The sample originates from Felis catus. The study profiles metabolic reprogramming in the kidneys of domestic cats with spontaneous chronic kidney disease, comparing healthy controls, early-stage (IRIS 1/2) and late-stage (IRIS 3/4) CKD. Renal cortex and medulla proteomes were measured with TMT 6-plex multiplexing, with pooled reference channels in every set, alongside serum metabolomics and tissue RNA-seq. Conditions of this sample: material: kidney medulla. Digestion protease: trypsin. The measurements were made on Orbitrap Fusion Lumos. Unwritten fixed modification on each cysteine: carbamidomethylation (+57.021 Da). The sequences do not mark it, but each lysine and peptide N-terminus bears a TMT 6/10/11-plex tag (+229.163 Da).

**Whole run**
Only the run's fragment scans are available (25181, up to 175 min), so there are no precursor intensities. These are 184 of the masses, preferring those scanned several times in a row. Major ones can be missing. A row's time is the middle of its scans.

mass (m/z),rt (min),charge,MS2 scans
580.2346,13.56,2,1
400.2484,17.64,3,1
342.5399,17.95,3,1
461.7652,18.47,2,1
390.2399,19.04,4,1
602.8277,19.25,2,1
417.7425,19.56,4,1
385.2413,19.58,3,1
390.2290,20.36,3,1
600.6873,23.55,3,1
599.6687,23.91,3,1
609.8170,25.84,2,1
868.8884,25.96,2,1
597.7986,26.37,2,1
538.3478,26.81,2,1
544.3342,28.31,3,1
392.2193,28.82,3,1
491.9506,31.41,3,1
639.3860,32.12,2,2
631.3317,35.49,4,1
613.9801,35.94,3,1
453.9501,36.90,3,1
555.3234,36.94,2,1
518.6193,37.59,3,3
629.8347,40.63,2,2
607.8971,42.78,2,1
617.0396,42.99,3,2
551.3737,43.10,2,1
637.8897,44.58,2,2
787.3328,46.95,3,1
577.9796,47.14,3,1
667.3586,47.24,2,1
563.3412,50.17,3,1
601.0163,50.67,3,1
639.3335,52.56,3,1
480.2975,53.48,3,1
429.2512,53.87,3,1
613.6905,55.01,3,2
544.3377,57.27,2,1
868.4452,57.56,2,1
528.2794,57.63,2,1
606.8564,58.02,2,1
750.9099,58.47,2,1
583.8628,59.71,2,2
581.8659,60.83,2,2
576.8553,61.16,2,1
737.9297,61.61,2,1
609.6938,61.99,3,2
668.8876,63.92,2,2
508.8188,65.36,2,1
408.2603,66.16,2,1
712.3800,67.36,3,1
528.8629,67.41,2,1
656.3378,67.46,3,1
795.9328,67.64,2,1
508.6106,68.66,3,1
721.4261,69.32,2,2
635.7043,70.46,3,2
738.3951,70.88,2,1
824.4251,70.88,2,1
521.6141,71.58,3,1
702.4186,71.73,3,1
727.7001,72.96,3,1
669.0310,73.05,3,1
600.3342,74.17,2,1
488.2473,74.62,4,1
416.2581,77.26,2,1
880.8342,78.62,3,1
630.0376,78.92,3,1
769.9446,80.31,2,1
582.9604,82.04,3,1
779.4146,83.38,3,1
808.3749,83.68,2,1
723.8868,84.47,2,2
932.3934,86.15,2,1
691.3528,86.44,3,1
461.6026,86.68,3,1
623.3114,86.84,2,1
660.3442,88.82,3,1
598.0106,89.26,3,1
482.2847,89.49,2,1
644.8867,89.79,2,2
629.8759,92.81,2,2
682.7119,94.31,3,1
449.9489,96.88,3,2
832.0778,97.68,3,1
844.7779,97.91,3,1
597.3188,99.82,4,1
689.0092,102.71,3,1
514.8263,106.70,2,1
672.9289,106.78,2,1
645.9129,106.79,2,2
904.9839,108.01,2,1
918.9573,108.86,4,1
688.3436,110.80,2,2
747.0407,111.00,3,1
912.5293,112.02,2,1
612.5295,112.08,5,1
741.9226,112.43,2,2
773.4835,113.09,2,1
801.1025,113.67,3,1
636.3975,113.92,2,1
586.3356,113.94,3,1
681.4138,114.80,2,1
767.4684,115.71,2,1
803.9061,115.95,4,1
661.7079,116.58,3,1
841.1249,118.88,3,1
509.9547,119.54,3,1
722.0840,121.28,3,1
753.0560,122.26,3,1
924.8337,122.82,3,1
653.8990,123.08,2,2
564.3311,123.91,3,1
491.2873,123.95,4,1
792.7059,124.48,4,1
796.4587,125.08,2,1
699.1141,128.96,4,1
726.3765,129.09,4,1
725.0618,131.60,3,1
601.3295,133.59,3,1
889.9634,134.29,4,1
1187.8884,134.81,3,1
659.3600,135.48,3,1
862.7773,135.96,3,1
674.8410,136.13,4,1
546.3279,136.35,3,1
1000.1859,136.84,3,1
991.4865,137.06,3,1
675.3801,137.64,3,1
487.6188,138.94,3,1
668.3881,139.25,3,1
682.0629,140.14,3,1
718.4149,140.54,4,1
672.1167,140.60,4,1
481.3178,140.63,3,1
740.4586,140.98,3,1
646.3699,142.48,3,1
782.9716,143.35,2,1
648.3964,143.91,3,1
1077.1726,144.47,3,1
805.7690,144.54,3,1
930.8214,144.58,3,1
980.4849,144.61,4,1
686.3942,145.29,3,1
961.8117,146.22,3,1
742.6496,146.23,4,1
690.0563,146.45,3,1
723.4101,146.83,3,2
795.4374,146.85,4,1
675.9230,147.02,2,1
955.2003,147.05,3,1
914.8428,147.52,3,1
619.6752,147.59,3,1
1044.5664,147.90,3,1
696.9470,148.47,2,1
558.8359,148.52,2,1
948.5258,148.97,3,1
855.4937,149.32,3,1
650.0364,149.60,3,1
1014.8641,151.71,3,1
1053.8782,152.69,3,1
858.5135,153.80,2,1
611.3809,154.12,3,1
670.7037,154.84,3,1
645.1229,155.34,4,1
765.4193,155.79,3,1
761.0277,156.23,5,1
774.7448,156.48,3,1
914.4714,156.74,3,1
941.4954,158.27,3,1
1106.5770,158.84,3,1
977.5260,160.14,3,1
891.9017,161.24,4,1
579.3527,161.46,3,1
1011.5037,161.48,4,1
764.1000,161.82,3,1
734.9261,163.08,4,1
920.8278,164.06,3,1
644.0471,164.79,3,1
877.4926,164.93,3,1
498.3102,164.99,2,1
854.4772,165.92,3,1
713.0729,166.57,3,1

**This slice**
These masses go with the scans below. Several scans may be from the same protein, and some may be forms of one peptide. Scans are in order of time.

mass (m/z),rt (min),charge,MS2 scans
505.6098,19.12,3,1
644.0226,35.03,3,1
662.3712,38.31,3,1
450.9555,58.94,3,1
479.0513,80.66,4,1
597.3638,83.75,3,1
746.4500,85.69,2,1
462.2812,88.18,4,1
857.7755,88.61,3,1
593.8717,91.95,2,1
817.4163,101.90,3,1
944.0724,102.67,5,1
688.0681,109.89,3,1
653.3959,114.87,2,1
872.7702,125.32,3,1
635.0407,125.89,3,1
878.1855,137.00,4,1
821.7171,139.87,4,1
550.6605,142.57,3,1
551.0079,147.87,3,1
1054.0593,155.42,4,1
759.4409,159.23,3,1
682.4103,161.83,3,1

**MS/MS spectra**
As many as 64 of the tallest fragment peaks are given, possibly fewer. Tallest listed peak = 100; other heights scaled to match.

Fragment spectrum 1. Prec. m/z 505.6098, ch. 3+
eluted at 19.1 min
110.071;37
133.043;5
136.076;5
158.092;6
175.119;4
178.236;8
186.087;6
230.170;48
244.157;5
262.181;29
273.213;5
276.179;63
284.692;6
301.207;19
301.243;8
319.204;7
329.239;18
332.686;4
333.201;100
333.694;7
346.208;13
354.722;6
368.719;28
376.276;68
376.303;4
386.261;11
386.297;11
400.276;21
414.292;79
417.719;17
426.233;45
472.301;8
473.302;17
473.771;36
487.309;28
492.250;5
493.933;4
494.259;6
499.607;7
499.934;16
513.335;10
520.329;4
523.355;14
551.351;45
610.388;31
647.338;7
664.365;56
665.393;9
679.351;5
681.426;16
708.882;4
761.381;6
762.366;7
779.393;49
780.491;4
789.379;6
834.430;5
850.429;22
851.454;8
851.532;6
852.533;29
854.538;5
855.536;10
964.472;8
Marked peaks: 376.276 [y1], 664.365 [y3], 332.686 [y3²⁺], 779.393 [y4], 850.429 [y5], 964.472 [y6], 301.207 [b1], 414.292 [b2], 551.351 [b3], 276.179 [b3²⁺], 665.393 [b4], 333.201 [b4²⁺], 368.719 [b5²⁺], 851.454 [b6], 426.233 [b6²⁺], 487.309 [y2-NH3], 244.157 [y2-NH3²⁺], 647.338 [y3-NH3], 761.381 [y4-H2O], 762.366 [y4-NH3], 834.430 [b6-NH3], 417.719 [b6-NH3²⁺], 273.213 [a1], 386.297 [a2], 523.355 [a3], 499.607 [precursor-H2O³⁺], 499.934 [precursor-NH3³⁺], 158.092 [internal NA-CO], 186.087 [internal NA], 110.071 [Imm-H], 133.043 [Imm-C(cam)], 230.170 [intact tag]
Candidates, best first:
#1 ALHNADCQK (confidence 99%)
Protein: Pleiotrophin (PTN, A0ABI7WYK5)

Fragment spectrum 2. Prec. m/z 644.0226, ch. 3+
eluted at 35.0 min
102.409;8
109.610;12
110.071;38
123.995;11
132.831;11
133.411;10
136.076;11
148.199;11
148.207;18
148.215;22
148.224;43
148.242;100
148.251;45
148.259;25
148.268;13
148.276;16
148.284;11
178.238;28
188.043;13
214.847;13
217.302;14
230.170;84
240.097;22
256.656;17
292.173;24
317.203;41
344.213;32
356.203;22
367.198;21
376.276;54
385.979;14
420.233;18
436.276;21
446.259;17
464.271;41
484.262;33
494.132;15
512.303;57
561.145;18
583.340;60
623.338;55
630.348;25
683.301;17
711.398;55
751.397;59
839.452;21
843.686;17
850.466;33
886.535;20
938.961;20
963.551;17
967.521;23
Marked peaks: 376.276 [y1], 623.338 [y3], 751.397 [y4], 850.466 [y5], 963.551 [y6], 344.213 [b1], 512.303 [b3], 583.340 [b4], 711.398 [b5], 839.452 [b6], 967.521 [b7], 367.198 [y4-H2O²⁺], 230.170 [intact tag]
Candidates, best first:
#1 NPAAQQQLVQSCK (confidence 99%)
Protein: Talin 2 (TLN2, A0ABI7ZL41)

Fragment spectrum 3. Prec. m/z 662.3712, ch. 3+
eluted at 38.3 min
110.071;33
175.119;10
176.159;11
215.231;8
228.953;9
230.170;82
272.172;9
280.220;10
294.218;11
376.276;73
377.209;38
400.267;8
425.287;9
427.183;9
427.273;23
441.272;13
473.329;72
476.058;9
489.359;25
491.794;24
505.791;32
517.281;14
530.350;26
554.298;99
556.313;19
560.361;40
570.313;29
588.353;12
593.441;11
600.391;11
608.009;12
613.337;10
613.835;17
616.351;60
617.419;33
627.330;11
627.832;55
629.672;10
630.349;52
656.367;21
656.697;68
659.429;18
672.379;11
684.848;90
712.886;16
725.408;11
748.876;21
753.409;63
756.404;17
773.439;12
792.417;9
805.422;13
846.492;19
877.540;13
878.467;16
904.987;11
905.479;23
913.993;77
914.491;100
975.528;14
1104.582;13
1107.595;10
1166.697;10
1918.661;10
Marked peaks: 376.276 [y1], 489.359 [y2], 617.419 [y3], 846.492 [y5], 975.528 [y6], 1104.582 [y7], 294.218 [b1²⁺], 441.272 [b3²⁺], 505.791 [b4²⁺], 570.313 [b5²⁺], 627.330 [b6²⁺], 684.848 [b7²⁺], 748.876 [b8²⁺], 805.422 [b9²⁺], 600.391 [y3-NH3], 656.367 [precursor-H2O³⁺], 656.697 [precursor-NH3³⁺], 230.170 [intact tag]
Candidates, best first:
#1 KYMEENDQLK (confidence 99%)
Protein: B-cell receptor-associated protein (BCAP31, A0ABI7VTQ7)

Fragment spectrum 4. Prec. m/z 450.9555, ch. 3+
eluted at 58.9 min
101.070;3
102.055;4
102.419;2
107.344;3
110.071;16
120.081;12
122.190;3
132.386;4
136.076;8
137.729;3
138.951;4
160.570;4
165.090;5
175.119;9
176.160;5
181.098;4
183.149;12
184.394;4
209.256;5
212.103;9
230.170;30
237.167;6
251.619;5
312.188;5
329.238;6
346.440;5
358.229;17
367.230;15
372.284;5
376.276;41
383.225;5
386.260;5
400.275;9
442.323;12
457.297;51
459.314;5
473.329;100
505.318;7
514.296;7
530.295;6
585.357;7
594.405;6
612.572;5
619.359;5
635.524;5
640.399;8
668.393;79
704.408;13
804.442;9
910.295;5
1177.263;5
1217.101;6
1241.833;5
Marked peaks: 376.276 [y1], 473.329 [y2], 237.167 [y2²⁺], 358.229 [b1], 457.297 [b2], 668.393 [b4], 640.399 [a4], 212.103 [internal PN], 101.070 [Imm-Q], 230.170 [intact tag]
Candidates, best first:
#1 QVPNPLPK (confidence 95%)
Protein: Huntingtin interacting protein 1 (HIP1, A0ABI7WAI4)

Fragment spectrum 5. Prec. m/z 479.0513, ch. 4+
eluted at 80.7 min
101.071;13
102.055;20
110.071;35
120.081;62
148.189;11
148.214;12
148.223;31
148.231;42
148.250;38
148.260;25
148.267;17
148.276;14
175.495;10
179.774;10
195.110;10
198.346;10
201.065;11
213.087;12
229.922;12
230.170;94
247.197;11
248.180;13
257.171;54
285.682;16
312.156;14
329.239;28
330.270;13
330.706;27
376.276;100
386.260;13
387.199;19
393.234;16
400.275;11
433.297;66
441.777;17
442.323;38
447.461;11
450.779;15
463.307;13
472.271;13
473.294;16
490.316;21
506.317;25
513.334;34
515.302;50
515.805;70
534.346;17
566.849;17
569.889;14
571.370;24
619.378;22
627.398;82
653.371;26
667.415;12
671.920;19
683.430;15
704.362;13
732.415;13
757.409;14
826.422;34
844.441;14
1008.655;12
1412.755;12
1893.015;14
Marked peaks: 376.276 [y1], 513.334 [y2], 257.171 [y2²⁺], 330.706 [y3²⁺], 566.849 [y5²⁺], 671.920 [y7²⁺], 329.239 [b1], 442.323 [b2], 571.370 [b3], 569.889 [b6²⁺], 627.398 [b7²⁺], 683.430 [internal PLKD], 102.055 [Imm-E], 110.071 [Imm-H], 120.081 [Imm-F], 230.170 [intact tag]
Candidates, best first:
#1 VIEPLKDFHK (confidence 99%)
Protein: GMP synthase (glutamine-hydrolyzing) (GMPS, A0ABI7WN16)

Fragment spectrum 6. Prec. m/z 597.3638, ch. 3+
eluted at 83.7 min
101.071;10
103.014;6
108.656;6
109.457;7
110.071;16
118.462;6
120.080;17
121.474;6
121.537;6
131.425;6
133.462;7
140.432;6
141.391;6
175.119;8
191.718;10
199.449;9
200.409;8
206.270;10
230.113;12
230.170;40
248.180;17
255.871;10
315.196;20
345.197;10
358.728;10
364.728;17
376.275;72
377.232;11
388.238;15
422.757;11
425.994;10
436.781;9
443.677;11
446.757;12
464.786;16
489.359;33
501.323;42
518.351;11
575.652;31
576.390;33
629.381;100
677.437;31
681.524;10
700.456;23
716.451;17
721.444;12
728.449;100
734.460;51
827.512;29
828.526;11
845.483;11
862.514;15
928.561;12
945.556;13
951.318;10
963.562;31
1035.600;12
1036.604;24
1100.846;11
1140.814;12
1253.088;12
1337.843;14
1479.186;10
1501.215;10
Marked peaks: 376.275 [y1], 489.359 [y2], 576.390 [y3], 677.437 [y4], 734.460 [y5], 862.514 [y6], 963.562 [y7], 388.238 [b2], 501.323 [b3], 629.381 [b4], 728.449 [b5], 827.512 [b6], 928.561 [b7], 716.451 [y5-H2O], 358.728 [y5-H2O²⁺], 845.483 [y6-NH3], 422.757 [y6-H2O²⁺], 945.556 [y7-H2O], 700.456 [a5], 230.113 [internal TQ], 101.071 [Imm-Q], 230.170 [intact tag]
Candidates, best first:
#1 GTIQVVTQGTSLK (confidence 99%)
Protein: D-3-phosphoglycerate dehydrogenase (PHGDH, A0ABI8A0S0)

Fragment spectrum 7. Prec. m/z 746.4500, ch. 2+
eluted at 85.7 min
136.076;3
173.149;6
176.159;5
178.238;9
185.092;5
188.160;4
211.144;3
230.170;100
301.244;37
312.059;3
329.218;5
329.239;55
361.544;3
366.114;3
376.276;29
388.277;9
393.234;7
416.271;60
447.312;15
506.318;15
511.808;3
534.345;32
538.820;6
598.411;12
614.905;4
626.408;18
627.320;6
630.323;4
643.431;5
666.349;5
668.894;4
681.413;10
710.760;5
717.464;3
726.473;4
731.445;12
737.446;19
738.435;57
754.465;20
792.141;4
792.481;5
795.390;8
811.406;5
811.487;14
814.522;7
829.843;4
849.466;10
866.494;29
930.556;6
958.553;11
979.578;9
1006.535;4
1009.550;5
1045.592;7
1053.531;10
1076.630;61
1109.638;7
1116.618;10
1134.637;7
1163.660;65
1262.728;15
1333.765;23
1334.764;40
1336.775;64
Marked peaks: 376.276 [y1], 447.312 [y2], 534.345 [y3], 681.413 [y4], 738.435 [y5], 866.494 [y6], 979.578 [y7], 1076.630 [y8], 538.820 [y8²⁺], 1163.660 [y9], 329.239 [b1], 416.271 [b2], 626.408 [b4], 754.465 [b5], 811.487 [b6], 958.553 [b7], 1045.592 [b8], 1116.618 [b9], 849.466 [y6-NH3], 301.244 [a1], 388.277 [a2], 598.411 [a4], 726.473 [a5], 930.556 [a7], 737.446 [precursor-H2O²⁺], 185.092 [internal SP], 211.144 [internal PI], 630.323 [internal PIQGFS], 230.170 [intact tag]
Candidates, best first:
#1 VSPIQGFSAK (confidence 99%)
Protein: Cytochrome c oxidase subunit 4 (COX4I1, A0ABI7WGZ5)

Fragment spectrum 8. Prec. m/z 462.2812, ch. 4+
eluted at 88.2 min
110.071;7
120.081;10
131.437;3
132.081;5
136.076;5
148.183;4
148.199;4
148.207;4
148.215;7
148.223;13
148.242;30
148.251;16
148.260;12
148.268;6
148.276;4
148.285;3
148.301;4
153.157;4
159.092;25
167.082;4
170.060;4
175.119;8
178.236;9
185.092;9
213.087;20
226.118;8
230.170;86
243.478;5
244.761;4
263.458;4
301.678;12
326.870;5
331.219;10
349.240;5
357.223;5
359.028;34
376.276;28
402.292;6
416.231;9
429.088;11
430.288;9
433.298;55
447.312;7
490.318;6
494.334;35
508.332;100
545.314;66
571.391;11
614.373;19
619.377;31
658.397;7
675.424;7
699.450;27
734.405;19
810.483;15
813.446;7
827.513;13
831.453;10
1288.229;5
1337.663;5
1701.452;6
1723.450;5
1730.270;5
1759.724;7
Marked peaks: 376.276 [y1], 433.298 [y2], 619.377 [y3], 734.405 [y4], 831.453 [y5], 416.231 [y5²⁺], 331.219 [b1], 430.288 [b2], 545.314 [b3], 658.397 [b4], 508.332 [b5²⁺], 614.373 [b7²⁺], 301.678 [y3-NH3²⁺], 813.446 [y5-H2O], 402.292 [a2], 185.092 [internal PD-CO], 213.087 [internal PD], 159.092 [Imm-W], 230.170 [intact tag]
Candidates, best first:
#1 TVDLKPDWGK (confidence 99%)
Protein: Stress-induced-phosphoprotein 1 (STIP1, A0ABI8AM07)

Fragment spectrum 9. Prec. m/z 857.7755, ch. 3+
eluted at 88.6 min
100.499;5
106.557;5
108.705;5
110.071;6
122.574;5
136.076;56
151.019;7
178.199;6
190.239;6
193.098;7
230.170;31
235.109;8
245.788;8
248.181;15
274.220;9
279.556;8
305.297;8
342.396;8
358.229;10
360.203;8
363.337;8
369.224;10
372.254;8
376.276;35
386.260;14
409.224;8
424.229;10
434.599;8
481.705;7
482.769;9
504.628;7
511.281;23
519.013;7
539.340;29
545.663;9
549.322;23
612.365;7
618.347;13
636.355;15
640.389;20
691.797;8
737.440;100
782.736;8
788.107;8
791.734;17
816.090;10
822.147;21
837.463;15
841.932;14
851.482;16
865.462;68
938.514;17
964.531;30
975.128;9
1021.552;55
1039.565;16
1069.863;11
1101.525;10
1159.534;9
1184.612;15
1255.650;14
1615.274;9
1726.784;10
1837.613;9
Marked peaks: 376.276 [y1], 539.340 [y2], 640.389 [y3], 737.440 [y4], 369.224 [y4²⁺], 851.482 [y5], 938.514 [y6], 1039.565 [y7], 386.260 [b2], 549.322 [b3], 636.355 [b4], 865.462 [b6], 964.531 [b7], 1021.552 [b8], 1184.612 [b9], 1255.650 [b10], 511.281 [y7-H2O²⁺], 618.347 [b4-H2O], 837.463 [a6], 235.109 [internal YA], 136.076 [Imm-Y], 230.170 [intact tag]
Candidates, best first:
#1 GVYSTQVGYAGGYTSNPTYK (confidence 99%)
Protein: peptide-methionine (S)-S-oxide reductase (MSRA, A0ABI7ZFZ3)

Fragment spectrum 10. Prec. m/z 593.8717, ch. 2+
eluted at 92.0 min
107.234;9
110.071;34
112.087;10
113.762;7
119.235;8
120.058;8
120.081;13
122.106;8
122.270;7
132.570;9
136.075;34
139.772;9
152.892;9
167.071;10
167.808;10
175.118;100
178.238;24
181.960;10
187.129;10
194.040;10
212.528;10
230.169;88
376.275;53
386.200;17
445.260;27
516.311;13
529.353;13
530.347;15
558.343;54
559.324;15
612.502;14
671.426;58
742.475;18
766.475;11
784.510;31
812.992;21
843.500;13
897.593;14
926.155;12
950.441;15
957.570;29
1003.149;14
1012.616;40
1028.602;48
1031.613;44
Marked peaks: 175.118 [y1], 516.311 [y4], 742.475 [y6], 445.260 [b2], 558.343 [b3], 671.426 [b4], 784.510 [b5], 897.593 [b6], 1012.616 [b7], 386.200 [y3-NH3], 530.347 [a3], 112.087 [Imm-R-NH3], 230.169 [intact tag]
Candidates, best first:
#1 SQLLILDR (confidence 99%)
Protein: Syntaxin binding protein 1 (STXBP1, A0ABI8ALC4)

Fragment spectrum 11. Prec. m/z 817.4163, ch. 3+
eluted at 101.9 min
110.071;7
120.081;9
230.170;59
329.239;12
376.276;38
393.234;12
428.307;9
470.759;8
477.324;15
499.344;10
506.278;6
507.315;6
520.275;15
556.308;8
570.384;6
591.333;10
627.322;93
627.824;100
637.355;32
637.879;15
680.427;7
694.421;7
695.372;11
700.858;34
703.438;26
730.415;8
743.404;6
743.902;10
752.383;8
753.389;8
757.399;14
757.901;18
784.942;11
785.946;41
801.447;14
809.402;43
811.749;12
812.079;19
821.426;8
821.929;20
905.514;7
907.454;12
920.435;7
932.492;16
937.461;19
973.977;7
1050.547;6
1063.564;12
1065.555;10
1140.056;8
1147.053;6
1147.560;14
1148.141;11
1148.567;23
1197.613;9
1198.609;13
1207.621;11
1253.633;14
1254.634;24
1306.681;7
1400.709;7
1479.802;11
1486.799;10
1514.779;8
Marked peaks: 376.276 [y1], 477.324 [y2], 637.355 [y3], 752.383 [y4], 809.402 [y5], 937.461 [y6], 1050.547 [y7], 1197.613 [y8], 393.234 [b1], 520.275 [b6²⁺], 1253.633 [b8], 627.322 [b8²⁺], 1400.709 [b9], 700.858 [b9²⁺], 757.399 [b10²⁺], 821.426 [b11²⁺], 907.454 [b13²⁺], 920.435 [y6-NH3], 695.372 [b3-NH3], 811.749 [precursor-NH3³⁺], 120.081 [Imm-F], 230.170 [intact tag], 627.824 [b8²⁺ 13C], 757.901 [b10²⁺ 13C], 812.079 [precursor-NH3³⁺ 13C], 1198.609 [y8 13C]
Candidates, best first:
#1 YYRPTEVDFLQGDCTK (confidence 99%)
Protein: GDP-mannose 4,6-dehydratase (GMDS, A0ABI7ZTM2)

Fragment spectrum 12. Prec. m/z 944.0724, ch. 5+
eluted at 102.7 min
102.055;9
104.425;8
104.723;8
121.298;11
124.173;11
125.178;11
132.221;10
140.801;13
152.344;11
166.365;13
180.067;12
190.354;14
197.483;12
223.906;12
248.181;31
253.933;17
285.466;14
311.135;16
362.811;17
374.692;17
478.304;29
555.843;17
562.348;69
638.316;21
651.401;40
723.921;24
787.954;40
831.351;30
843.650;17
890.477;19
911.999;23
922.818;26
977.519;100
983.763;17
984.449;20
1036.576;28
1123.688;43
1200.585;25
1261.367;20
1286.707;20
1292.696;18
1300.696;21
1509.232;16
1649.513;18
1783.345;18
Marked peaks: 651.401 [y4], 1036.576 [y7], 1300.696 [y9], 478.304 [b5²⁺], 1123.688 [b7], 562.348 [b7²⁺], 723.921 [b10²⁺], 787.954 [b11²⁺], 977.519 [b14²⁺], 102.055 [Imm-E]
Candidates, best first:
#1 AKPEAPAPPEQYTDPSGSAVSTTGSGDTEQTYTFHGAFK at M+1 (confidence 60%)
#2 anything else (confidence 40%)
Protein: Transmembrane protein 72 (TMEM72, A0ABI7WY76), if the peptide is right

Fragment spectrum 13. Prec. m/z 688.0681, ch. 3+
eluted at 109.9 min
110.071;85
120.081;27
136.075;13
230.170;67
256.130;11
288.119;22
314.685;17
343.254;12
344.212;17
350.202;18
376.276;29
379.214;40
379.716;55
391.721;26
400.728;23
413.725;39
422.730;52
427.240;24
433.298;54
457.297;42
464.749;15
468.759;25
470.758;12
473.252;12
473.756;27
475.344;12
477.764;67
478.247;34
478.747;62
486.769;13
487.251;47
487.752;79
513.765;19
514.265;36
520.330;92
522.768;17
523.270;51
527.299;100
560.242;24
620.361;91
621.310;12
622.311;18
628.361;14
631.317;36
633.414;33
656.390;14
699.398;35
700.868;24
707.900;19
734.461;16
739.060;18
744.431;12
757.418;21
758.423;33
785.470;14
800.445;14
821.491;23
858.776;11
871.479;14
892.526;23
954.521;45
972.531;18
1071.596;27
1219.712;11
Marked peaks: 376.276 [y1], 433.298 [y2], 520.330 [y3], 633.414 [y4], 734.461 [y5], 821.491 [y6], 892.526 [y7], 628.361 [b4], 699.398 [b5], 800.445 [b6], 871.479 [b7], 972.531 [b8], 1071.596 [b9], 954.521 [b8-H2O], 230.170 [intact tag]
Candidates, best first:
#1 GVNQATATVVASTISGK (confidence 99%)
Protein: Huntingtin interacting protein 1 (HIP1, A0ABI7WAI4)

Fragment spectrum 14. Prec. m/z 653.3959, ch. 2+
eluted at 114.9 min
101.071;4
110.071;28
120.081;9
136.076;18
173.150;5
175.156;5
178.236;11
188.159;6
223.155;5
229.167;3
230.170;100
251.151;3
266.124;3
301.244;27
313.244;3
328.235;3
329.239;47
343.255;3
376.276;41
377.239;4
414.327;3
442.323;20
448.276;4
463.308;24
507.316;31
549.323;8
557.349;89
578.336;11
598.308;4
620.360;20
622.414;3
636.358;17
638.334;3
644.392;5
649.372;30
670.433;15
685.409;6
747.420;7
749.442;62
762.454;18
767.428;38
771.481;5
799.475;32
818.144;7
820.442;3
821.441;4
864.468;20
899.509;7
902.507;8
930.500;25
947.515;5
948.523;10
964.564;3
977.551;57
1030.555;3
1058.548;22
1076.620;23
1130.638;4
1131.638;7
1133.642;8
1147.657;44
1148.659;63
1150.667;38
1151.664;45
Marked peaks: 376.276 [y1], 507.316 [y2], 636.358 [y3], 749.442 [y4], 864.468 [y5], 977.551 [y6], 329.239 [b1], 442.323 [b2], 557.349 [b3], 670.433 [b4], 799.475 [b5], 301.244 [a1], 414.327 [a2], 771.481 [a5], 644.392 [precursor-H2O²⁺], 230.170 [intact tag]
Candidates, best first:
#1 VLDLEMK (confidence 99%)
Protein: Annexin (ANXA1, A0ABI7YAP7)

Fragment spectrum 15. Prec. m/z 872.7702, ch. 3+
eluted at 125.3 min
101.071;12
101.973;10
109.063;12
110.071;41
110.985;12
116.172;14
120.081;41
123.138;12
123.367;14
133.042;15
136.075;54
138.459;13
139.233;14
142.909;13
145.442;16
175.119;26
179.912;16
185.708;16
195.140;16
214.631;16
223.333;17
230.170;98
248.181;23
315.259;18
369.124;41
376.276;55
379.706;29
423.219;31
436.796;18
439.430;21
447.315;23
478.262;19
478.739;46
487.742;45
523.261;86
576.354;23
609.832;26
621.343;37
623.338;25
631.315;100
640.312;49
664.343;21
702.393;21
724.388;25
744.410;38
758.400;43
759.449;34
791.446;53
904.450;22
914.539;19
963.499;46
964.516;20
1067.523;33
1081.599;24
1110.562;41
Marked peaks: 376.276 [y1], 447.315 [y2], 576.354 [y3], 791.446 [y5], 963.499 [y7], 1110.562 [y8], 621.343 [b3], 758.400 [b4], 379.706 [b4²⁺], 423.219 [b5²⁺], 487.742 [b6²⁺], 523.261 [b7²⁺], 640.312 [b9²⁺], 478.739 [b6-H2O²⁺], 101.071 [Imm-Q], 110.071 [Imm-H], 120.081 [Imm-F], 136.075 [Imm-Y], 230.170 [intact tag]
Candidates, best first:
#1 N[+0.9840]LYHSEAFSINFGDSQEAK (confidence 90%)
Protein: Serpin domain-containing protein (SERPINA4, A0ABI7Y024)

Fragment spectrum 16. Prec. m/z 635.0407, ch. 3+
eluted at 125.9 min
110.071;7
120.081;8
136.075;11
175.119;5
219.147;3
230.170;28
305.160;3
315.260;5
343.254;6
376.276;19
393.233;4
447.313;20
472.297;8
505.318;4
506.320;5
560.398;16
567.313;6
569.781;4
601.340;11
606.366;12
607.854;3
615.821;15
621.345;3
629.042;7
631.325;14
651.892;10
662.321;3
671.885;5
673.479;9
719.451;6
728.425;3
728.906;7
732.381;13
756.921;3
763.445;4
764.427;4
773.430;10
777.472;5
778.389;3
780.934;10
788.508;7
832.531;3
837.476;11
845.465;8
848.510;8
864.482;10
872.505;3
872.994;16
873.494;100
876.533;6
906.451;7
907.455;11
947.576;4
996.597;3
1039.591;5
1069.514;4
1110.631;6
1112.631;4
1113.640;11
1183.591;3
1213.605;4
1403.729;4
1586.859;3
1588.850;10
Marked peaks: 376.276 [y1], 447.313 [y2], 560.398 [y3], 673.479 [y4], 788.508 [y5], 651.892 [y9²⁺], 780.934 [y11²⁺], 343.254 [b1], 472.297 [b2], 601.340 [b3], 732.381 [b4], 845.465 [b5], 615.821 [b8²⁺], 728.906 [b10²⁺], 764.427 [b11²⁺], 1213.605 [b8-NH3], 315.260 [a1], 629.042 [precursor-H2O³⁺], 230.170 [intact tag]
Candidates, best first:
#1 LEEMLNRDILAK (confidence 99%)
Protein: Serpin domain-containing protein (SERPINA4, A0ABI7Y024)

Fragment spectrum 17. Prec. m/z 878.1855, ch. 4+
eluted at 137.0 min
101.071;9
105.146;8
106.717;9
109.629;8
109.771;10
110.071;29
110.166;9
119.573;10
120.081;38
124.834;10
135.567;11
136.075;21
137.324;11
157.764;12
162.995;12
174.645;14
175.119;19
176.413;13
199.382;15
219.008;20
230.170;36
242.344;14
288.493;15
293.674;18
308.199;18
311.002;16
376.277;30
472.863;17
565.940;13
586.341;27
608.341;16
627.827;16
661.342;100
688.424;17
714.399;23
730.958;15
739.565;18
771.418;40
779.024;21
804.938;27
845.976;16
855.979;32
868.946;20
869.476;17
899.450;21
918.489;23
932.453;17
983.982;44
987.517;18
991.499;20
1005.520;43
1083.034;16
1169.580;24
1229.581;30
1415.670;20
Marked peaks: 175.119 [y1], 661.342 [y5], 899.450 [y7], 1229.581 [y10], 1415.670 [y11], 586.341 [b4], 714.399 [b5], 771.418 [b6], 918.489 [b7], 1005.520 [b8], 991.499 [b17²⁺], 1169.580 [b20²⁺], 987.517 [b8-H2O], 101.071 [Imm-Q], 110.071 [Imm-H], 120.081 [Imm-F], 230.170 [intact tag]
Candidates, best first:
#1 GDLAQGFSPVIQGHTDELWGLCTHPFQNR (confidence 90%)
Protein: EMAP like 3 (EML3, A0ABI8AS47)

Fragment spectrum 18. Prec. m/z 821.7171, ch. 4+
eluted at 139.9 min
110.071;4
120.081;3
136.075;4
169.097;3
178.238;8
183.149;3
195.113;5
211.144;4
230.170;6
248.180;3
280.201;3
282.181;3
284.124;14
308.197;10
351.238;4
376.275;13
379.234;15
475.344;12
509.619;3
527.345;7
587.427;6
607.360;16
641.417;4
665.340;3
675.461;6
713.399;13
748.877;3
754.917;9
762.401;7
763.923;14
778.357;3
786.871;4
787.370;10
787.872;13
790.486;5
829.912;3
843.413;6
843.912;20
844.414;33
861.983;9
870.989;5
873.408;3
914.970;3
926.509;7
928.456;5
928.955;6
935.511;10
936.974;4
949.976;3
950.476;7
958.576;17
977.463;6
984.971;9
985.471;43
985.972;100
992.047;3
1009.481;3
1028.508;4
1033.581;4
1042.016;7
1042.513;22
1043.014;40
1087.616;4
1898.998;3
Marked peaks: 376.275 [y1], 475.344 [y2], 675.461 [y4], 790.486 [y5], 958.576 [y7], 1087.616 [y8], 587.427 [b1], 527.345 [b6²⁺], 607.360 [b7²⁺], 713.399 [b9²⁺], 763.923 [b10²⁺], 870.989 [b12²⁺], 935.511 [b13²⁺], 992.047 [b14²⁺], 754.917 [b10-H2O²⁺], 861.983 [b12-H2O²⁺], 926.509 [b13-H2O²⁺], 284.124 [internal PAD], 230.170 [intact tag]
Candidates, best first:
#1 KPGALQCPDTLTELTLEPADSLVK (confidence 99%)
Protein: Transmembrane protein 72 (TMEM72, A0ABI7WY76)

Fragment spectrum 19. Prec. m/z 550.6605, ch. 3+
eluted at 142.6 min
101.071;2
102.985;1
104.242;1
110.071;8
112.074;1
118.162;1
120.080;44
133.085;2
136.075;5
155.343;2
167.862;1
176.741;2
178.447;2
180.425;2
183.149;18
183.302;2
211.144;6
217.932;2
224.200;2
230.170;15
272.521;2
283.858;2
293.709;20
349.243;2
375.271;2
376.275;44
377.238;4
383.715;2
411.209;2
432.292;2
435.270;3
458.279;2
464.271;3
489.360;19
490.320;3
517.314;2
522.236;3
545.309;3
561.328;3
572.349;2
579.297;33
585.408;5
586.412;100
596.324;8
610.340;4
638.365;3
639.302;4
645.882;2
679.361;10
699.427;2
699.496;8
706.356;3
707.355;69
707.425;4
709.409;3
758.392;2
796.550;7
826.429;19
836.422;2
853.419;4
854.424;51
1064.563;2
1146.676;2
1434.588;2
Marked peaks: 376.275 [y1], 489.360 [y2], 586.412 [y3], 293.709 [y3²⁺], 699.496 [y4], 796.550 [y5], 377.238 [b1], 464.271 [b2], 579.297 [b3], 707.355 [b4], 854.424 [b5], 1064.563 [b7], 349.243 [a1], 679.361 [a4], 826.429 [a5], 183.149 [internal PL-CO], 211.144 [internal PL], 101.071 [Imm-Q], 120.080 [Imm-F], 230.170 [intact tag]
Candidates, best first:
#1 FSDQFPLPLK (confidence 99%)
Protein: Importin N-terminal domain-containing protein (TNPO1, A0ABI7YDY2)

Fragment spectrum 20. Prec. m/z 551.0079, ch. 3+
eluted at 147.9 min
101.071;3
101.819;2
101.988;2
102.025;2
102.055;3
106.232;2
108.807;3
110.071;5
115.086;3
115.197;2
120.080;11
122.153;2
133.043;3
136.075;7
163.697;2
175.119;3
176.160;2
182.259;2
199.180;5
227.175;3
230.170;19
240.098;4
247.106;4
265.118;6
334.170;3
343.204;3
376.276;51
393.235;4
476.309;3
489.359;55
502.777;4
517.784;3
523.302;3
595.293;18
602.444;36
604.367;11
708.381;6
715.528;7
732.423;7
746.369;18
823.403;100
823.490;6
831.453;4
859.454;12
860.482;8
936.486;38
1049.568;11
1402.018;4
Marked peaks: 376.276 [y1], 489.359 [y2], 602.444 [y3], 715.528 [y4], 393.235 [b1], 595.293 [b3], 708.381 [b4], 823.403 [b5], 936.486 [b6], 1049.568 [b7], 199.180 [internal II-CO], 227.175 [internal II], 136.075 [Imm-Y], 230.170 [intact tag]
Candidates, best first:
#1 YSDIDIILLK (confidence 99%)
Protein: Importin N-terminal domain-containing protein (TNPO1, A0ABI7YDY2)

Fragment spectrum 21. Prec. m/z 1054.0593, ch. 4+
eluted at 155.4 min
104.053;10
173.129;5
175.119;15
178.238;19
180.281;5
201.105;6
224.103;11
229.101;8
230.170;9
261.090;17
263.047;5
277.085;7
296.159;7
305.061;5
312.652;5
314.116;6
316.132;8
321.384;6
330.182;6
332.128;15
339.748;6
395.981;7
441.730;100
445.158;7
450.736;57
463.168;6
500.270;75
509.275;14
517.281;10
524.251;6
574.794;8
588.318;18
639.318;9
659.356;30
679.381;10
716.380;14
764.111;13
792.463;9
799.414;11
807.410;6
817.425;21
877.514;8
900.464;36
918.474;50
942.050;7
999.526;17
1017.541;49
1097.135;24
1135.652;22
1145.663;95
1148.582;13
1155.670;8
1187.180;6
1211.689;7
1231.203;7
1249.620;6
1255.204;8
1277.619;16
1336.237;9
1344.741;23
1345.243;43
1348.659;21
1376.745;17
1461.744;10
Marked peaks: 175.119 [y1], 679.381 [y5], 792.463 [y6], 1135.652 [y9], 877.514 [y12²⁺], 1097.135 [y16²⁺], 1145.663 [y17²⁺], 764.111 [y17³⁺], 1376.745 [y21²⁺], 517.281 [b3], 588.318 [b4], 659.356 [b5], 716.380 [b6], 817.425 [b7], 918.474 [b8], 1017.541 [b9], 1148.582 [b10], 1277.619 [b11], 1348.659 [b12], 1461.744 [b13], 1344.741 [y21-CH4SO²⁺], 799.414 [b7-H2O], 900.464 [b8-H2O], 999.526 [b9-H2O], 201.105 [internal PM-CO], 229.101 [internal PM], 261.090 [internal ME], 296.159 [internal PPT], 314.116 [internal MEA-H2O], 316.132 [internal PMS], 332.128 [internal MEA], 463.168 [internal PMSM[+15.9949]], 104.053 [Imm-M], 230.170 [intact tag], 1345.243 [y21-CH4SO²⁺ 13C]
Candidates, best first:
#1 GTEAAGTTVMEAIPMSM[+15.9949]PPTIQFNKPFVIILYDR (confidence 55%)
#2 GTEAAGTTVMEAIPM[+15.9949]SMPPTIQFNKPFVIILYDR (confidence 40%)
Protein: Serpin domain-containing protein (SERPINA4, A0ABI7Y024)

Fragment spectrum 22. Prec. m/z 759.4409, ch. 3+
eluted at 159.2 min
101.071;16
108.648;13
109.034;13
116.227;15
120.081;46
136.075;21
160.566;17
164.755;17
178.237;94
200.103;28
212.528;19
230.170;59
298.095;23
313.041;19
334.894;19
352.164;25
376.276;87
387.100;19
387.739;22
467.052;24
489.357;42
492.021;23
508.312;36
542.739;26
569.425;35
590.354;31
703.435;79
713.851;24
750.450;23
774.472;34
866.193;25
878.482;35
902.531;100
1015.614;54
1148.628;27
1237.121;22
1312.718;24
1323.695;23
Marked peaks: 376.276 [y1], 489.357 [y2], 878.482 [y5], 1148.628 [y8], 590.354 [b4], 703.435 [b5], 774.472 [b6], 902.531 [b7], 1015.614 [b8], 200.103 [internal AQ], 101.071 [Imm-Q], 120.081 [Imm-F], 230.170 [intact tag]
Candidates, best first:
#1 FVGGIAQIIAAQEEMLK (confidence 99%)
Protein: Talin 2 (TLN2, A0ABI7ZL41)

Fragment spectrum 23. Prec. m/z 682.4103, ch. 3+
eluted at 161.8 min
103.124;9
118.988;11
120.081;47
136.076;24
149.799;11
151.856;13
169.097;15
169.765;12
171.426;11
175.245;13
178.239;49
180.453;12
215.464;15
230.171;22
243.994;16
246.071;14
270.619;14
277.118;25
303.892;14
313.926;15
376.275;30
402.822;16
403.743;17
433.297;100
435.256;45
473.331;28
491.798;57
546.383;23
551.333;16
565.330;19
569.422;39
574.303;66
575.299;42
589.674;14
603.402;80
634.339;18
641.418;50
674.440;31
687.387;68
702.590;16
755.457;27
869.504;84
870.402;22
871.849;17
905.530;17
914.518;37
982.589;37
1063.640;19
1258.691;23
Marked peaks: 376.275 [y1], 433.297 [y2], 546.383 [y3], 603.402 [y4], 674.440 [y5], 1063.640 [y8], 641.418 [b4], 755.457 [b5], 869.504 [b6], 982.589 [b7], 1258.691 [b9], 120.081 [Imm-F], 230.171 [intact tag]
Candidates, best first:
#1 ANLINNIFELAGLGK (confidence 99%)
Protein: Leucyl and cystinyl aminopeptidase (LNPEP, A0ABI7WLQ8)

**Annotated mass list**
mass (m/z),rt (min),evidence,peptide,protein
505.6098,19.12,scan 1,ALHNADCQK,PTN
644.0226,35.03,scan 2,NPAAQQQLVQSCK,TLN2
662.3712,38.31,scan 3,KYMEENDQLK,BCAP31
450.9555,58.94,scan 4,QVPNPLPK,HIP1
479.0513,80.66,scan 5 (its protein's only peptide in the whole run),VIEPLKDFHK,GMPS (rests on one peptide)
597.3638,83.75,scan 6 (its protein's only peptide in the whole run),GTIQVVTQGTSLK,PHGDH (rests on one peptide)
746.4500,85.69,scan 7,VSPIQGFSAK,COX4I1
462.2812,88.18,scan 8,TVDLKPDWGK,STIP1
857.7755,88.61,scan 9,GVYSTQVGYAGGYTSNPTYK,MSRA
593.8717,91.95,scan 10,SQLLILDR,STXBP1
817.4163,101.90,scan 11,YYRPTEVDFLQGDCTK,GMDS
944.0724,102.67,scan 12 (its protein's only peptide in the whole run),AKPEAPAPPEQYTDPSGSAVSTTGSGDTEQTYTFHGAFK at M+1 (uncertain),"TMEM72, if the peptide is right (rests on one peptide)"
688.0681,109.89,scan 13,GVNQATATVVASTISGK,HIP1
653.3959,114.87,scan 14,VLDLEMK,ANXA1
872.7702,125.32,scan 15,N[+0.9840]LYHSEAFSINFGDSQEAK,SERPINA4
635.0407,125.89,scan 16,LEEMLNRDILAK,SERPINA4
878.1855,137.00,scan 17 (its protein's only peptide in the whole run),GDLAQGFSPVIQGHTDELWGLCTHPFQNR,EML3 (rests on one peptide)
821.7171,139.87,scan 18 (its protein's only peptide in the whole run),KPGALQCPDTLTELTLEPADSLVK,TMEM72 (rests on one peptide)
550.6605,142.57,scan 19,FSDQFPLPLK,TNPO1
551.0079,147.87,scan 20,YSDIDIILLK,TNPO1
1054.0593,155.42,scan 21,GTEAAGTTVMEAIPMSM[+15.9949]PPTIQFNKPFVIILYDR (site uncertain),SERPINA4
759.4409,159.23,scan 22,FVGGIAQIIAAQEEMLK,TLN2
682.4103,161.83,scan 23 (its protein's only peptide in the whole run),ANLINNIFELAGLGK,LNPEP (rests on one peptide)

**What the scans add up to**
- Scans 2 and 22: 2 peptides of Talin 2 (TLN2, A0ABI7ZL41). These scans cover residues 947-959 and 2509-2525 of its 2557 residues.
- Scans 4 and 13: 2 peptides of Huntingtin interacting protein 1 (HIP1, A0ABI7WAI4). These scans cover residues 10-17 and 940-956 of its 1036 residues.
- Scans 15, 16 and 21: 3 peptides of Serpin domain-containing protein (SERPINA4, A0ABI7Y024). These scans cover residues 227-245, 354-365 and 435-468 of its 500 residues.
- Scans 19 and 20: 2 peptides of Importin N-terminal domain-containing protein (TNPO1, A0ABI7YDY2). These scans cover residues 318-327 and 880-889 of its 898 residues.